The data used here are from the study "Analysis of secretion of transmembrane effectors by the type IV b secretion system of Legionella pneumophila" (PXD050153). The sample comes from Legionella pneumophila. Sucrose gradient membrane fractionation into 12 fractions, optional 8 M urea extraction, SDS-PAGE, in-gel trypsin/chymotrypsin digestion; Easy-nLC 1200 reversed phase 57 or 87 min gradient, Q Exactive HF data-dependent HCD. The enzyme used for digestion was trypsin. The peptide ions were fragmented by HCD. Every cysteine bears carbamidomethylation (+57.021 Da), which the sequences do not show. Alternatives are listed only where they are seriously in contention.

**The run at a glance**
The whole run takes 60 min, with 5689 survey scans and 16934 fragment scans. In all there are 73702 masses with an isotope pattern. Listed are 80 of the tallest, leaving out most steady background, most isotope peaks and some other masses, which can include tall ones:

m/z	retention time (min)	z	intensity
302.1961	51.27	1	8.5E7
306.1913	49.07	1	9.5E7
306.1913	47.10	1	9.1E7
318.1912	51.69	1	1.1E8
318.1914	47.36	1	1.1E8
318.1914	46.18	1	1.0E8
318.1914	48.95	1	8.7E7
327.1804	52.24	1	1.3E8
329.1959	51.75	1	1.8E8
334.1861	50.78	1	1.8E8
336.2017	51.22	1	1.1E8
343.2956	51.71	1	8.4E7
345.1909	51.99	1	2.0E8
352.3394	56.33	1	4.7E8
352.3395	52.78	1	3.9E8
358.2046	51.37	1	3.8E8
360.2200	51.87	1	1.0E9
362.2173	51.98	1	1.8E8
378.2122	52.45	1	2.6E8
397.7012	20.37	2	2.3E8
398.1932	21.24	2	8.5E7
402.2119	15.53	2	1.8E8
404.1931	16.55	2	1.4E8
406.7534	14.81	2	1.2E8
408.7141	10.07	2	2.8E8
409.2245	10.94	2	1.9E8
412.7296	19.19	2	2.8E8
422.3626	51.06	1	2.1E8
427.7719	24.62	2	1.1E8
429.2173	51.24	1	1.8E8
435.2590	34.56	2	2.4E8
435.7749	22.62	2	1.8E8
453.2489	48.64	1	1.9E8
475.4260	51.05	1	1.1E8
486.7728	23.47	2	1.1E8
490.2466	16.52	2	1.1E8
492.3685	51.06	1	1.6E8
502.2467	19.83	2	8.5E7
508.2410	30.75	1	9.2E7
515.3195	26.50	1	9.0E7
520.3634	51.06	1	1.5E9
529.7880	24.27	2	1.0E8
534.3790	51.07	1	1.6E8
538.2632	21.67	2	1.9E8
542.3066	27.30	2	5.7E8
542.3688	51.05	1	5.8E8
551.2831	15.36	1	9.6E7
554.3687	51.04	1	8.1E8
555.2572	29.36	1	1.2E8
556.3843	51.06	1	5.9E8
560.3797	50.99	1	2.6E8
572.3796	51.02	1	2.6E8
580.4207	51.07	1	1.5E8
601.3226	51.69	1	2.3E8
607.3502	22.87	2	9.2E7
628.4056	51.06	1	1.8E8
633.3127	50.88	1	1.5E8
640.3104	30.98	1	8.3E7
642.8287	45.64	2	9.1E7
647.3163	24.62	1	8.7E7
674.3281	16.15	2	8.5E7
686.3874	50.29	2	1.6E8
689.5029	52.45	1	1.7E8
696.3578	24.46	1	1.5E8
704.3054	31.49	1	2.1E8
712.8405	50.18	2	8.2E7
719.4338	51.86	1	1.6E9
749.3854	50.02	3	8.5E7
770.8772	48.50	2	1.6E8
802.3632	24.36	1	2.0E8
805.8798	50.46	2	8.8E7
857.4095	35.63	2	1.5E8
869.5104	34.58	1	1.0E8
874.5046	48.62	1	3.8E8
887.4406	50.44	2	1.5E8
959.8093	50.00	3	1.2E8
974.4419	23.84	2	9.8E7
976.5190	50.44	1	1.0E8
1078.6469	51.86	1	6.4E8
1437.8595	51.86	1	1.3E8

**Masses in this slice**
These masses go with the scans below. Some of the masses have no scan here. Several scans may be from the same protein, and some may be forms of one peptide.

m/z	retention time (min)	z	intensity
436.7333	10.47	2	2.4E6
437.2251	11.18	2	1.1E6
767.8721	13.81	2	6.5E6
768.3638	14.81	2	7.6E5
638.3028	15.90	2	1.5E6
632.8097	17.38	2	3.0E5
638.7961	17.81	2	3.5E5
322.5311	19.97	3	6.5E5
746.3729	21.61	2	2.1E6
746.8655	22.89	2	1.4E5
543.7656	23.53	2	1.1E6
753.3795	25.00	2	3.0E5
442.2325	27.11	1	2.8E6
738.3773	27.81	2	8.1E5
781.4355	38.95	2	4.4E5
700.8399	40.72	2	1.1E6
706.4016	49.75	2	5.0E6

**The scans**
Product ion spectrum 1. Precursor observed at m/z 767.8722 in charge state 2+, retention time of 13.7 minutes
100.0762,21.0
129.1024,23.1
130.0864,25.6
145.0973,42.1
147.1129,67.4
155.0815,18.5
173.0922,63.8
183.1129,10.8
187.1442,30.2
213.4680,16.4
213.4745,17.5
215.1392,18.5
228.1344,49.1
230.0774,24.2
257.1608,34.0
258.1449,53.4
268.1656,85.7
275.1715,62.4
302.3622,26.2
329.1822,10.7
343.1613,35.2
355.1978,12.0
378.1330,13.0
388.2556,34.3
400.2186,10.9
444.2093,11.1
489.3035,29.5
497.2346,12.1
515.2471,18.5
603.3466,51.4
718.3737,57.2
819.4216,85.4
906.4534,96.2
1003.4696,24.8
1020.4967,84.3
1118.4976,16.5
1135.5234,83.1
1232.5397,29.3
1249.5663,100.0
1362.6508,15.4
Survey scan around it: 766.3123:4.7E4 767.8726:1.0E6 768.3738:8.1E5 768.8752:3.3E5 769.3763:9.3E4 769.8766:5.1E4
Fragment matches: 129.1024 y1-H2O; 130.0864 y1-NH3; 145.0973 a2; 147.1129 y1; 155.0815 b2-H2O; 173.0922 b2; 187.1442 int. TL-CO; 215.1392 int. TL; 228.1344 int. LN; 230.0774 int. ND; 257.1608 y2-H2O; 258.1449 y2-NH3; 268.1656 b3-H2O; 275.1715 y2; 329.1822 int. TLN; 343.1613 int. LND; 388.2556 y3; 400.2186 b4; 444.2093 int. TLND; 489.3035 y4; 497.2346 b5-H2O; 515.2471 b5; 603.3466 y5; 718.3737 y6; 819.4216 y7; 906.4534 y8; 1003.4696 y9-NH3; 1020.4967 y9; 1118.4976 y10-NH3; 1135.5234 y10; 1232.5397 y11-NH3; 1249.5663 y11; 1362.6508 y12
ID: ATLNDNSTDNTLQK - high, 99%
Source protein: AsmA domain-containing protein (lpg0900, Q5ZX33)

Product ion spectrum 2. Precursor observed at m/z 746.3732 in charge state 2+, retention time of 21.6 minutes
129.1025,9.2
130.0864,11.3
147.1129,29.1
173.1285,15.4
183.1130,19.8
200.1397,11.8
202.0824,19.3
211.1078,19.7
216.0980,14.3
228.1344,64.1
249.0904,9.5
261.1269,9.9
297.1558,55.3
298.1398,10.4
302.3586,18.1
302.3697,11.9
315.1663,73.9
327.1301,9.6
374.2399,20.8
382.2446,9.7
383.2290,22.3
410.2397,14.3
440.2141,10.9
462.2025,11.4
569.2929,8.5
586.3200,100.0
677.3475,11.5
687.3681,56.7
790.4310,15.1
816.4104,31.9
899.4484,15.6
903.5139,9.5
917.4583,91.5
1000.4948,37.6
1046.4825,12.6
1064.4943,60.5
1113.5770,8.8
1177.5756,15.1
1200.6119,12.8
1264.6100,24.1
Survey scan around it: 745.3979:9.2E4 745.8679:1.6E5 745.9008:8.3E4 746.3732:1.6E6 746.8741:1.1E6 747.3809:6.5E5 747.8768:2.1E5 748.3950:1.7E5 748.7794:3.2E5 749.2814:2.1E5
Fragment matches: 129.1025 y1-H2O; 130.0864 y1-NH3; 147.1129 y1; 200.1397 a2; 202.0824 int. NS; 211.1078 b2-NH3; 228.1344 b2; 249.0904 int. M[Oxidation]T; 261.1269 int. LM[Oxidation]; 297.1558 b3-H2O; 298.1398 b3-NH3; 315.1663 b3; 327.1301 int. PDN; 374.2399 y3; 410.2397 b4-H2O; 440.2141 int. PDNI; 462.2025 int. NSLM[Oxidation]; 569.2929 y5-NH3; 586.3200 y5; 687.3681 y6; 816.4104 y7; 899.4484 y8-H2O; 917.4583 y8; 1000.4948 y9-CH4SO; 1046.4825 y9-H2O; 1064.4943 y9; 1113.5770 y10-CH4SO; 1177.5756 y10; 1200.6119 y11-CH4SO; 1264.6100 y11
ID: LNSLM[Oxidation]TETPDNIK - high, 99%
Source protein: AsmA domain-containing protein (lpg0900, Q5ZX33)

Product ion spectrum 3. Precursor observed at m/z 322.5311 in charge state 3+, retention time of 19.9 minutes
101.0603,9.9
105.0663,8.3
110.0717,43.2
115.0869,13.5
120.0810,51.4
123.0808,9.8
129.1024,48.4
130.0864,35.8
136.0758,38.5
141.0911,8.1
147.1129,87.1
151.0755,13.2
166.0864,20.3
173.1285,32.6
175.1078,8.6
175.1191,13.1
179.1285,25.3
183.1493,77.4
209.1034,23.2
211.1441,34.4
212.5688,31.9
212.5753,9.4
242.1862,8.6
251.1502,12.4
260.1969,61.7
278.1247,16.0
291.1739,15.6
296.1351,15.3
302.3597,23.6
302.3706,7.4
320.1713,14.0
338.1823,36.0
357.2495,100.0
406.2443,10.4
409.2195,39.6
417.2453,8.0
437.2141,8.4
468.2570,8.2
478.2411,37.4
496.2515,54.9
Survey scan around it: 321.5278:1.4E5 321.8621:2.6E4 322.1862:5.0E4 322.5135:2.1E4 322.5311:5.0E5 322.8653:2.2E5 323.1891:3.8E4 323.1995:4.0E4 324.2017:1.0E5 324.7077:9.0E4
Fragment matches: 110.0717 imm. H; 129.1024 y1-H2O; 130.0864 y1-NH3; 147.1129 y1; 173.1285 a2; 179.1285 y3++; 183.1493 int. IP-CO; 209.1034 int. HA; 211.1441 int. IP; 242.1862 y2-H2O; 251.1502 int. IH; 260.1969 y2; 278.1247 int. HAS-H2O; 296.1351 int. HAS; 320.1713 b3-H2O; 338.1823 b3; 357.2495 y3; 409.2195 b4; 468.2570 a5; 478.2411 b5-H2O; 496.2515 b5
ID: SIHASIPLK - high, 99%
Source protein: AsmA domain-containing protein (lpg0900, Q5ZX33)

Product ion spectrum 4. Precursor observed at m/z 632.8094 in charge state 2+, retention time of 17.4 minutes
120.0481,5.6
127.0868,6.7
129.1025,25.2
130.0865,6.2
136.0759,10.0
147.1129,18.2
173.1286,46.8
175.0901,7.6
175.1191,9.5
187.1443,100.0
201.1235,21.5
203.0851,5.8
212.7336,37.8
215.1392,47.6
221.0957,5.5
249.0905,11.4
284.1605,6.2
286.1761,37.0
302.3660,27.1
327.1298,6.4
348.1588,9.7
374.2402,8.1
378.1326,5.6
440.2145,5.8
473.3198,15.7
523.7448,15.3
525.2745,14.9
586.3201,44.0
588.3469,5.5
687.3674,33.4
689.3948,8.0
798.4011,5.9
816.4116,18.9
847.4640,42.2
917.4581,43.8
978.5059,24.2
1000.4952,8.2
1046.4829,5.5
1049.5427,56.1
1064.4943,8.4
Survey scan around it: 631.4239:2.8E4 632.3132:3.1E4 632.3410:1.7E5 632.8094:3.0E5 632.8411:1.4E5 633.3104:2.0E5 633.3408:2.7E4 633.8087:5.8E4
Compared with scan 2, this peptide measures about 227.13 Da lighter. Recurring here: scan 2's y1, y3, y5, y6, y7, y8 and y9.
Fragment matches: 129.1025 y1-H2O; 130.0865 y1-NH3; 147.1129 y1; 173.1286 a2; 201.1235 b2; 284.1605 b3-CH4SO; 327.1298 int. PDN; 348.1588 b3; 374.2402 y3; 378.1326 int. M[Oxidation]TE; 440.2145 int. PDNI; 523.7448 y9-H2O++; 586.3201 y5; 687.3674 y6; 798.4011 y7-H2O; 816.4116 y7; 917.4581 y8; 1000.4952 y9-CH4SO; 1046.4829 y9-H2O; 1064.4943 y9
ID: SLM[Oxidation]TETPDNIK - high, 99%
Source protein: AsmA domain-containing protein (lpg0900, Q5ZX33)

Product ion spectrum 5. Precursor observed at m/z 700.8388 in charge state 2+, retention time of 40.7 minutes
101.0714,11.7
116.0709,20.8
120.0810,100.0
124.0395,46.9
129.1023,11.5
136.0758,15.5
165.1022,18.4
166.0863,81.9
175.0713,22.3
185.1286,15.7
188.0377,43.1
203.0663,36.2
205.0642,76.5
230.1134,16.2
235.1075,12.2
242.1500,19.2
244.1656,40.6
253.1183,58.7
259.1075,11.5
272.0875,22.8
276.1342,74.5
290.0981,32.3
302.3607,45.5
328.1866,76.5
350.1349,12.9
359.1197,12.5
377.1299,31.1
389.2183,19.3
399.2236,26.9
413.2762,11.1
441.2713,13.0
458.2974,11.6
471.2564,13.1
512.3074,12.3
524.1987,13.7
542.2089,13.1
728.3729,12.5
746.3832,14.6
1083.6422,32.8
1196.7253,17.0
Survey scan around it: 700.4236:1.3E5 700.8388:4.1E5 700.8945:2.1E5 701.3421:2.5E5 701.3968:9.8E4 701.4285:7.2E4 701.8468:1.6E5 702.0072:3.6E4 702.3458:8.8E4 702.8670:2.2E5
Fragment matches: 101.0714 imm. Q; 120.0810 imm. F; 166.0863 y1; 230.1134 int. TGA; 235.1075 y2-H2O; 242.1500 int. GAI; 253.1183 y2; 259.1075 b2-NH3; 272.0875 int. SSD-H2O; 276.1342 b2; 290.0981 int. SSD; 350.1349 y3-H2O; 377.1299 int. SSDS; 389.2183 b3; 471.2564 int. QLQT; 524.1987 y5-H2O; 542.2089 y5; 728.3729 b7-H2O; 746.3832 b7
ID: FQLQTGAISSDSF - high, 99%
Source protein: AsmA domain-containing protein (lpg0900, Q5ZX33)

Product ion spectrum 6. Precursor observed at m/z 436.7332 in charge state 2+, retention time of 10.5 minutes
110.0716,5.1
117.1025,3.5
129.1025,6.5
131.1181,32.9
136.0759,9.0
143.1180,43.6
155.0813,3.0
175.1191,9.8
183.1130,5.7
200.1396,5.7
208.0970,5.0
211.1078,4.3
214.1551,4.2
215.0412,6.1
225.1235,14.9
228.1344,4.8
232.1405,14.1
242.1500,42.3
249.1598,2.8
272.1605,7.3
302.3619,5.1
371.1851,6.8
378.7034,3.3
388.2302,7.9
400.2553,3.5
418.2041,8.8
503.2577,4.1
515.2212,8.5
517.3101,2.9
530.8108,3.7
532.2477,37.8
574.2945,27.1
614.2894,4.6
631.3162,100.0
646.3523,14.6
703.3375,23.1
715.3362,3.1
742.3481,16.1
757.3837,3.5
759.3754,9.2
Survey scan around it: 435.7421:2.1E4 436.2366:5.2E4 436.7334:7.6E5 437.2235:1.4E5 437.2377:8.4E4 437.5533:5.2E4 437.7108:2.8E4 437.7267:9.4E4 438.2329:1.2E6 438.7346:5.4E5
Fragment matches: 175.1191 y1; 200.1396 int. QV-CO; 214.1551 a2; 225.1235 b2-NH3; 228.1344 int. QV; 232.1405 y2; 242.1500 b2; 371.1851 y7-H2O++; 418.2041 y4; 515.2212 y5-NH3; 532.2477 y5; 614.2894 y6-NH3; 631.3162 y6; 742.3481 y7-NH3; 759.3754 y7
ID: LQVNGEGR - high, 99%
Source protein: AsmA domain-containing protein (lpg0900, Q5ZX33)

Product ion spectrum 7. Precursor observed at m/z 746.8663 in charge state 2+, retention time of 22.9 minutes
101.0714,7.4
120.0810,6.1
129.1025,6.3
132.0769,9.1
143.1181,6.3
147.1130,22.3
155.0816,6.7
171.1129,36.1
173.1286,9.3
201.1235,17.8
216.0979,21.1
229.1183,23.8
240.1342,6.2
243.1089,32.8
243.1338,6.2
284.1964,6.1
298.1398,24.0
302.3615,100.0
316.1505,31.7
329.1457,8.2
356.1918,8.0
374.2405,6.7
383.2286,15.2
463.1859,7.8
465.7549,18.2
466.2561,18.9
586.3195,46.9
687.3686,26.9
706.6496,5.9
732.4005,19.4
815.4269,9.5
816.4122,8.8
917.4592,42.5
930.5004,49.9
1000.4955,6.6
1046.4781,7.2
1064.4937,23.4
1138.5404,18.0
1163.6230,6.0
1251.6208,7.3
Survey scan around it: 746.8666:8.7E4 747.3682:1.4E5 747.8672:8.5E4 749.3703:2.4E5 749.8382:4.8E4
Against scan 2, this peptide measures about 0.99 Da heavier. Recurring here: scan 2's y1, y3, y5, y6, y7, y8 and y9. Shifted by that mass: that scan's b2 to 229.1183, b3 to 316.1505.
Fragment matches: 129.1025 y1-H2O; 147.1130 y1; 201.1235 a2; 229.1183 b2; 298.1398 b3-H2O; 316.1505 b3; 374.2405 y3; 463.1859 int. N[Deamidated]SLM[Oxidation]; 586.3195 y5; 687.3686 y6; 816.4122 y7; 917.4592 y8; 1000.4955 y9-CH4SO; 1046.4781 y9-H2O; 1064.4937 y9
ID: LN[Deamidated]SLM[Oxidation]TETPDNIK - fairly high, 90%
Source protein: AsmA domain-containing protein (lpg0900, Q5ZX33)

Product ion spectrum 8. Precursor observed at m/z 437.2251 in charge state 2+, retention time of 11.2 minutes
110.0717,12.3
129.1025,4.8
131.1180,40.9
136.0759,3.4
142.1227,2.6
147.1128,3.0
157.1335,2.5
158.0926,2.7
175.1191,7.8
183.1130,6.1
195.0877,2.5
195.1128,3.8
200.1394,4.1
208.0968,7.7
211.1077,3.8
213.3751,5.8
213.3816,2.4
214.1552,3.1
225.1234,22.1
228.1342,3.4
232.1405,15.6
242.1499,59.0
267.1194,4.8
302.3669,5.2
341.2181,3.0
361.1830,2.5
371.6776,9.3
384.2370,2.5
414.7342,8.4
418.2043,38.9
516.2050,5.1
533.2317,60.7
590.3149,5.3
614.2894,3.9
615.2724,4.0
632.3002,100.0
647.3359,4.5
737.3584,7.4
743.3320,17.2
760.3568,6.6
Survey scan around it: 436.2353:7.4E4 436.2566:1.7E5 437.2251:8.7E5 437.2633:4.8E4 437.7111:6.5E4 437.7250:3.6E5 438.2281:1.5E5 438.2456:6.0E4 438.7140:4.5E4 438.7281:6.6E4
Relative to scan 6, the neutral mass is about 0.98 Da heavier. Shared peaks include that scan's b2, y1, y2 and y4. Moved by the same mass: that scan's y5 to 533.2317, y6 to 632.3002, y7 to 760.3568.
Fragment matches: 158.0926 y1-NH3; 175.1191 y1; 200.1394 int. QV-CO; 214.1552 a2; 225.1234 b2-NH3; 228.1342 int. QV; 232.1405 y2; 242.1499 b2; 267.1194 y5++; 341.2181 b3; 361.1830 y3; 371.6776 y7-H2O++; 418.2043 y4; 516.2050 y5-NH3; 533.2317 y5; 614.2894 y6-H2O; 615.2724 y6-NH3; 632.3002 y6; 743.3320 y7-NH3; 760.3568 y7
ID: LQVN[Deamidated]GEGR - high, 99%
Source protein: AsmA domain-containing protein (lpg0900, Q5ZX33)

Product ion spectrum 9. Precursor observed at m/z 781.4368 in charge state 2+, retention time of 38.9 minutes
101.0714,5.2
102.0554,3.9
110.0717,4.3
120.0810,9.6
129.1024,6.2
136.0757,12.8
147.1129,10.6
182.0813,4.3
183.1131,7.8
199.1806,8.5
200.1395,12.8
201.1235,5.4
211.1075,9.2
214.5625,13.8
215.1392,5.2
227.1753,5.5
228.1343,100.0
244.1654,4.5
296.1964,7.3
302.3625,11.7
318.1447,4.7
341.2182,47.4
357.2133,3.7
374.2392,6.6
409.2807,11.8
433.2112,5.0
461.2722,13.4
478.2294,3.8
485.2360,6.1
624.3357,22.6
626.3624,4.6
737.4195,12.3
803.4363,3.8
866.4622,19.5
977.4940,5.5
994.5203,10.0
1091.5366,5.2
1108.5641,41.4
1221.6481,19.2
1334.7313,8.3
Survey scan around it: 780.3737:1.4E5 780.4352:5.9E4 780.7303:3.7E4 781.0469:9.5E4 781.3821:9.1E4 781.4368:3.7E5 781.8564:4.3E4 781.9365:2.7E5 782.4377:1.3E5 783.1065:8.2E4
Fragment matches: 101.0714 imm. Q; 102.0554 imm. E; 129.1024 y1-H2O; 136.0757 imm. Y; 147.1129 y1; 199.1806 int. LL-CO; 200.1395 a2; 211.1075 b2-NH3; 227.1753 int. LL; 228.1343 b2; 341.2182 b3; 357.2133 y3-NH3; 374.2392 y3; 461.2722 y4; 478.2294 int. IYSN; 485.2360 int. LNQE; 624.3357 y5; 737.4195 y6; 866.4622 y7; 977.4940 y8-NH3; 994.5203 y8; 1091.5366 y9-NH3; 1108.5641 y9; 1221.6481 y10; 1334.7313 y11
ID: INLLNQEIYSNIK - high, 99%
Source protein: AsmA domain-containing protein (lpg0900, Q5ZX33)

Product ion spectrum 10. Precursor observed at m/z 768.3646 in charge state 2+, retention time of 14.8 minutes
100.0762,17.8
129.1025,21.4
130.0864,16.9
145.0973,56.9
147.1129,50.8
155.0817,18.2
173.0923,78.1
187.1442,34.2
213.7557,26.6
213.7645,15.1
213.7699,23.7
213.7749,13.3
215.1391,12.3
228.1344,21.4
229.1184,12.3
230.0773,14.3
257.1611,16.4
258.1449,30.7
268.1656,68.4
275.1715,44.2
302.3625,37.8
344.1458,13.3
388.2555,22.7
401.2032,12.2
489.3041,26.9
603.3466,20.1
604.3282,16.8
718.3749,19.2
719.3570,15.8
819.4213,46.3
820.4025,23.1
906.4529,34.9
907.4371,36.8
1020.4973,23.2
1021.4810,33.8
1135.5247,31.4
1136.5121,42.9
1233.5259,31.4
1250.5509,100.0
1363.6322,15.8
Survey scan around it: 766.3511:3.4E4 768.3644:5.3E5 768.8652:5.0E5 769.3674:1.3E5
Against scan 1, the neutral mass is about 0.98 Da heavier. Recurring here: that scan's y3, y4, y5, y6, y7, y8, y9 and y10. Shifted by that mass: that scan's b4 to 401.2032, y11 to 1250.5509, y12 to 1363.6322.
Fragment matches: 129.1025 y1-H2O; 130.0864 y1-NH3; 145.0973 a2; 147.1129 y1; 155.0817 b2-H2O; 173.0923 b2; 187.1442 int. TL-CO; 215.1391 int. TL; 229.1184 int. LN[Deamidated]; 230.0773 int. DN; 257.1611 y2-H2O; 258.1449 y2-NH3; 268.1656 b3-H2O; 275.1715 y2; 344.1458 int. LN[Deamidated]D; 388.2555 y3; 401.2032 b4; 489.3041 y4; 603.3466 y5; 718.3749 y6; 819.4213 y7; 906.4529 y8; 1020.4973 y9; 1135.5247 y10; 1233.5259 y11-NH3; 1250.5509 y11; 1363.6322 y12
ID: ATLN[Deamidated]DNSTDNTLQK - medium, 75% or ATLNDNSTDN[Deamidated]TLQK - very low, 10% or ATLNDN[Deamidated]STDNTLQK - very low, 10%
The site of the modification is ambiguous.
Source protein: AsmA domain-containing protein (lpg0900, Q5ZX33)

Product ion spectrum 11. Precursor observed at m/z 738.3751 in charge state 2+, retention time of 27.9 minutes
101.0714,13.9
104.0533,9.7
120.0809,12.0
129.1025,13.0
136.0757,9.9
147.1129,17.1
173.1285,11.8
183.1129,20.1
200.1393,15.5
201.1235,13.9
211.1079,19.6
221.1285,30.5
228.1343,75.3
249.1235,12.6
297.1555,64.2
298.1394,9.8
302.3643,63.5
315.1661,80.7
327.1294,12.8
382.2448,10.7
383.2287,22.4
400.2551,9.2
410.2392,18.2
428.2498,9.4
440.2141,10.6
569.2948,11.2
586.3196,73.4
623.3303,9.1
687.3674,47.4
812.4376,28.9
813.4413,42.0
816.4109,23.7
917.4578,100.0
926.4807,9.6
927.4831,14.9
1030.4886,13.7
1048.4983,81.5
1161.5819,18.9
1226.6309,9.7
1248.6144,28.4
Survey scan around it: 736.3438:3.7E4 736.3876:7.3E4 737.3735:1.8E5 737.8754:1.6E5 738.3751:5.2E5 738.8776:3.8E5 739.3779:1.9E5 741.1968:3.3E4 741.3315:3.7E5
Compared with scan 2, the neutral mass is about 16.00 Da lighter. The peaks in common include scan 2's b2, b3, y1, y5, y6, y7 and y8. Moved by the same mass: that scan's y9 to 1048.4983, y10 to 1161.5819, y11 to 1248.6144.
Fragment matches: 104.0533 imm. M; 129.1025 y1-H2O; 147.1129 y1; 173.1285 int. SL-CO; 183.1129 int. SL-H2O; 200.1393 a2; 201.1235 int. SL; 211.1079 b2-NH3; 228.1343 b2; 297.1555 b3-H2O; 298.1394 b3-NH3; 315.1661 b3; 327.1294 int. PDN; 400.2551 a4; 410.2392 b4-H2O; 428.2498 b4; 440.2141 int. PDNI; 569.2948 y5-NH3; 586.3196 y5; 687.3674 y6; 816.4109 y7; 917.4578 y8; 1030.4886 y9-H2O; 1048.4983 y9; 1161.5819 y10; 1248.6144 y11
ID: LNSLMTETPDNIK - high, 99%
Source protein: AsmA domain-containing protein (lpg0900, Q5ZX33)

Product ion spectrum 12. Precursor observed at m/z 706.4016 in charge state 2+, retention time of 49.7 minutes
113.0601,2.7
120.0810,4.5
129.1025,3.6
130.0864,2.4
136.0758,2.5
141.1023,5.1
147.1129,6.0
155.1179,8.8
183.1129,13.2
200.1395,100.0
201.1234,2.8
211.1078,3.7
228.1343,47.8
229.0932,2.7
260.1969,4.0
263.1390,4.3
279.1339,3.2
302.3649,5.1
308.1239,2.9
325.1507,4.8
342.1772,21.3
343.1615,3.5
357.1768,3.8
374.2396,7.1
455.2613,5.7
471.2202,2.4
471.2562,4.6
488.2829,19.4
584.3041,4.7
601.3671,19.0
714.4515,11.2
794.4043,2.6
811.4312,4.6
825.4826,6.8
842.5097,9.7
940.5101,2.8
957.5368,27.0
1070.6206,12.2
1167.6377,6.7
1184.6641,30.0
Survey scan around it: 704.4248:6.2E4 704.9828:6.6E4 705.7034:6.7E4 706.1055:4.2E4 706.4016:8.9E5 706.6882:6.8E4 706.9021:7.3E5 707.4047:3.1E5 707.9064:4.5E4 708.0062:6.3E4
Fragment matches: 129.1025 y1-H2O; 130.0864 y1-NH3; 147.1129 y1; 200.1395 a2; 211.1078 b2-NH3; 228.1343 b2; 229.0932 int. NN; 260.1969 y2; 325.1507 b3-NH3; 342.1772 b3; 343.1615 int. NLD; 357.1768 int. LDQ; 374.2396 y3; 455.2613 b4; 471.2202 int. NLDQ; 471.2562 y4-NH3; 488.2829 y4; 601.3671 y5; 714.4515 y6; 794.4043 b7-NH3; 811.4312 b7; 825.4826 y7-NH3; 842.5097 y7; 940.5101 y8-NH3; 957.5368 y8; 1070.6206 y9; 1167.6377 y10-NH3; 1184.6641 y10
ID: NINLDQLLNNLK - high, 99%
Source protein: AsmA domain-containing protein (lpg0900, Q5ZX33)

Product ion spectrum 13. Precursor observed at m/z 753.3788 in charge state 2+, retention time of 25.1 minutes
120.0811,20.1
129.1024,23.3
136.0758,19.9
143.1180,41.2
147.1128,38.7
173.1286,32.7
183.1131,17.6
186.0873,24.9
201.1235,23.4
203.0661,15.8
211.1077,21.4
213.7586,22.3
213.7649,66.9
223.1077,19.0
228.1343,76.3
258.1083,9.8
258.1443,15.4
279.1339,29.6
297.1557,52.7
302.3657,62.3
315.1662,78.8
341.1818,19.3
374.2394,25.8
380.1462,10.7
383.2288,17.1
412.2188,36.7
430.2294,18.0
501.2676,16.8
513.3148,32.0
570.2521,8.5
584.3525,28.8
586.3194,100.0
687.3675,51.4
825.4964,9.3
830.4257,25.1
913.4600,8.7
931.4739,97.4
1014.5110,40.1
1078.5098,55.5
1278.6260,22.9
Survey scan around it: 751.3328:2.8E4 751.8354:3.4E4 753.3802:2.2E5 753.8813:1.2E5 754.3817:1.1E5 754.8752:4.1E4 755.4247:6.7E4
Against scan 2, this peptide measures about 14.01 Da heavier. Shared peaks include scan 2's b2, b3, y1, y3, y5 and y6. Moved by the same mass: scan 2's y7 to 830.4257, y8 to 931.4739, y9 to 1078.5098, y11 to 1278.6260.
Fragment matches: 129.1024 y1-H2O; 147.1128 y1; 173.1286 int. SL-CO; 183.1131 int. SL-H2O; 201.1235 int. SL; 211.1077 b2-NH3; 228.1343 b2; 297.1557 b3-H2O; 315.1662 b3; 374.2394 y3; 586.3194 y5; 687.3675 y6; 830.4257 y7; 913.4600 y8-H2O; 931.4739 y8; 1014.5110 y9-CH4SO; 1078.5098 y9; 1278.6260 y11
ID: LNSLM[Oxidation]TE[Methyl]TPDNIK - fairly high, 90%
Source protein: AsmA domain-containing protein (lpg0900, Q5ZX33)

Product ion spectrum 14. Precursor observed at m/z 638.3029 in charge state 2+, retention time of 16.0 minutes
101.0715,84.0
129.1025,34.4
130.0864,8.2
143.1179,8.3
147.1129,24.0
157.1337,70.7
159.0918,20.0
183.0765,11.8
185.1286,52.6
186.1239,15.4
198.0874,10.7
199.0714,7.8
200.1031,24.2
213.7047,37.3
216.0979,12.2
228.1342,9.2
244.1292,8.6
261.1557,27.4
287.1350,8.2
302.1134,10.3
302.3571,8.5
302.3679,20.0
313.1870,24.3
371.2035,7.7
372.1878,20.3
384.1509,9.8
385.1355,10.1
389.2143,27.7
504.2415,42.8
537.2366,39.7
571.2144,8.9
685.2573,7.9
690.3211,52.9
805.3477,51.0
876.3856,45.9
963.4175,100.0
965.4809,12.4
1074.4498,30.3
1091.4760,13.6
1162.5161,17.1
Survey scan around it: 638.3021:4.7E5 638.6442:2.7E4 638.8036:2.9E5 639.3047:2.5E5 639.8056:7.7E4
Fragment matches: 101.0715 imm. Q; 129.1025 y1-H2O; 130.0864 y1-NH3; 147.1129 y1; 157.1337 a2; 159.0918 imm. W; 185.1286 b2; 198.0874 int. QS-H2O; 200.1031 int. AQ; 216.0979 int. QS; 244.1292 y2-NH3; 261.1557 y2; 287.1350 int. AQS; 302.1134 int. DW; 313.1870 b3; 371.2035 y3-H2O; 372.1878 y3-NH3; 389.2143 y3; 504.2415 y4; 537.2366 y9-H2O++; 690.3211 y5; 805.3477 y6; 876.3856 y7; 963.4175 y8; 1074.4498 y9-NH3; 1091.4760 y9; 1162.5161 y10
ID: LAQSADWDQNK - high, 99%
Source protein: AsmA domain-containing protein (lpg0900, Q5ZX33)

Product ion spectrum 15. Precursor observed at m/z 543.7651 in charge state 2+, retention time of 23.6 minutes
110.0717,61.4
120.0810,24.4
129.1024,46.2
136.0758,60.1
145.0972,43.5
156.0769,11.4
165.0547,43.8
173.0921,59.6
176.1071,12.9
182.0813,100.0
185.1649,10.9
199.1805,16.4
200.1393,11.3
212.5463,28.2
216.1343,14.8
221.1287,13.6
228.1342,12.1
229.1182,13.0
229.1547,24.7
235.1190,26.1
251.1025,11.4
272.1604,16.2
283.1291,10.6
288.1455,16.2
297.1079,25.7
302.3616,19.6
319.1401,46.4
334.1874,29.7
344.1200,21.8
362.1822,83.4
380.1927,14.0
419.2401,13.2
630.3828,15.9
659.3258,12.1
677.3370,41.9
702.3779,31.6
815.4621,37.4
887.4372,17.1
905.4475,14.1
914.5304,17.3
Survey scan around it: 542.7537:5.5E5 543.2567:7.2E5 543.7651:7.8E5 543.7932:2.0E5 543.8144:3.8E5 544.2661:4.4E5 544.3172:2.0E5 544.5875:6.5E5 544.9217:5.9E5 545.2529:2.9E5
Fragment matches: 110.0717 imm. H; 136.0758 imm. Y; 182.0813 y1; 235.1190 b2; 272.1604 int. AIS; 288.1455 b3-H2O; 297.1079 y2; 419.2401 b4; 659.3258 b7-H2O; 677.3370 b7; 887.4372 b9-H2O; 905.4475 b9
ID: HPAISGNLDY - high, 99%
Source protein: AsmA domain-containing protein (lpg0900, Q5ZX33)

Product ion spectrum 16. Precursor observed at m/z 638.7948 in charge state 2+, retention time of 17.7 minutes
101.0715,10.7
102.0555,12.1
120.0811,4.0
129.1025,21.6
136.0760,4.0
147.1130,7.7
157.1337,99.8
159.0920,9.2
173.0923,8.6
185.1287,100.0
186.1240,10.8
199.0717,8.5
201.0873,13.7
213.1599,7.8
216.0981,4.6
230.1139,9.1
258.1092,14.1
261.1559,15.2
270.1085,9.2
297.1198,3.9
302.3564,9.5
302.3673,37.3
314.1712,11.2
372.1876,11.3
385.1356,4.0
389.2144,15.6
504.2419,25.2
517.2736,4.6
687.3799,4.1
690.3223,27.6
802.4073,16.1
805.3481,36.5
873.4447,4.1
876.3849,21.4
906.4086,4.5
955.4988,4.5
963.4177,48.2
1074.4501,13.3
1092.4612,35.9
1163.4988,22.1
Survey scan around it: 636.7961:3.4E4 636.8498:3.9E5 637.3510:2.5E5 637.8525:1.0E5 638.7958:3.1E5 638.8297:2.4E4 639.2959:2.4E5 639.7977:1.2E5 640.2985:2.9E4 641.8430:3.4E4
Compared with scan 14, this peptide measures about 0.98 Da heavier. Shared peaks include that scan's y1, y2, y3, y4, y5, y6, y7 and y8. Shifted by that mass: that scan's b3 to 314.1712, y9 to 1092.4612, y10 to 1163.4988.
Fragment matches: 101.0715 imm. Q; 129.1025 y1-H2O; 147.1130 y1; 157.1337 a2; 159.0920 imm. W; 173.0923 int. AQ[Deamidated]-CO; 185.1287 b2; 201.0873 int. AQ[Deamidated]; 261.1559 y2; 314.1712 b3; 372.1876 y3-NH3; 389.2144 y3; 504.2419 y4; 690.3223 y5; 805.3481 y6; 876.3849 y7; 963.4177 y8; 1074.4501 y9-H2O; 1092.4612 y9; 1163.4988 y10
ID: LAQ[Deamidated]SADWDQNK - high, 99%
Source protein: AsmA domain-containing protein (lpg0900, Q5ZX33)

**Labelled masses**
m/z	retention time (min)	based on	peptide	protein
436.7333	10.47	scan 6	LQVNGEGR	AsmA domain-containing protein (Q5ZX33)
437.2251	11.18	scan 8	LQVN[Deamidated]GEGR	AsmA domain-containing protein (Q5ZX33)
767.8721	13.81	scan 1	ATLNDNSTDNTLQK	AsmA domain-containing protein (Q5ZX33)
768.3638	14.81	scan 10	ATLN[Deamidated]DNSTDNTLQK (site uncertain)	AsmA domain-containing protein (Q5ZX33)
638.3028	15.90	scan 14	LAQSADWDQNK	AsmA domain-containing protein (Q5ZX33)
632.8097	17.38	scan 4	SLM[Oxidation]TETPDNIK	AsmA domain-containing protein (Q5ZX33)
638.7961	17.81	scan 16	LAQ[Deamidated]SADWDQNK	AsmA domain-containing protein (Q5ZX33)
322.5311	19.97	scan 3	SIHASIPLK	AsmA domain-containing protein (Q5ZX33)
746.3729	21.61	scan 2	LNSLM[Oxidation]TETPDNIK	AsmA domain-containing protein (Q5ZX33)
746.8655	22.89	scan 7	LN[Deamidated]SLM[Oxidation]TETPDNIK	AsmA domain-containing protein (Q5ZX33)
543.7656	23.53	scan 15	HPAISGNLDY	AsmA domain-containing protein (Q5ZX33)
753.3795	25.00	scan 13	LNSLM[Oxidation]TE[Methyl]TPDNIK	AsmA domain-containing protein (Q5ZX33)
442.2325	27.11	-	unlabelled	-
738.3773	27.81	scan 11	LNSLMTETPDNIK	AsmA domain-containing protein (Q5ZX33)
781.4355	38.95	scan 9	INLLNQEIYSNIK	AsmA domain-containing protein (Q5ZX33)
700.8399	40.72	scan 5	FQLQTGAISSDSF	AsmA domain-containing protein (Q5ZX33)
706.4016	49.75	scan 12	NINLDQLLNNLK	AsmA domain-containing protein (Q5ZX33)

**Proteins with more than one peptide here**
- Scans 1, 2, 3, 4, 5, 6, 7, 8, 9, 10, 11, 12, 13, 14, 15 and 16: 10 peptides of AsmA domain-containing protein (lpg0900, Q5ZX33). These scans cover residues 318-336, 358-369, 372-384, 386-396, 411-423 and 430-464 of its 522 residues.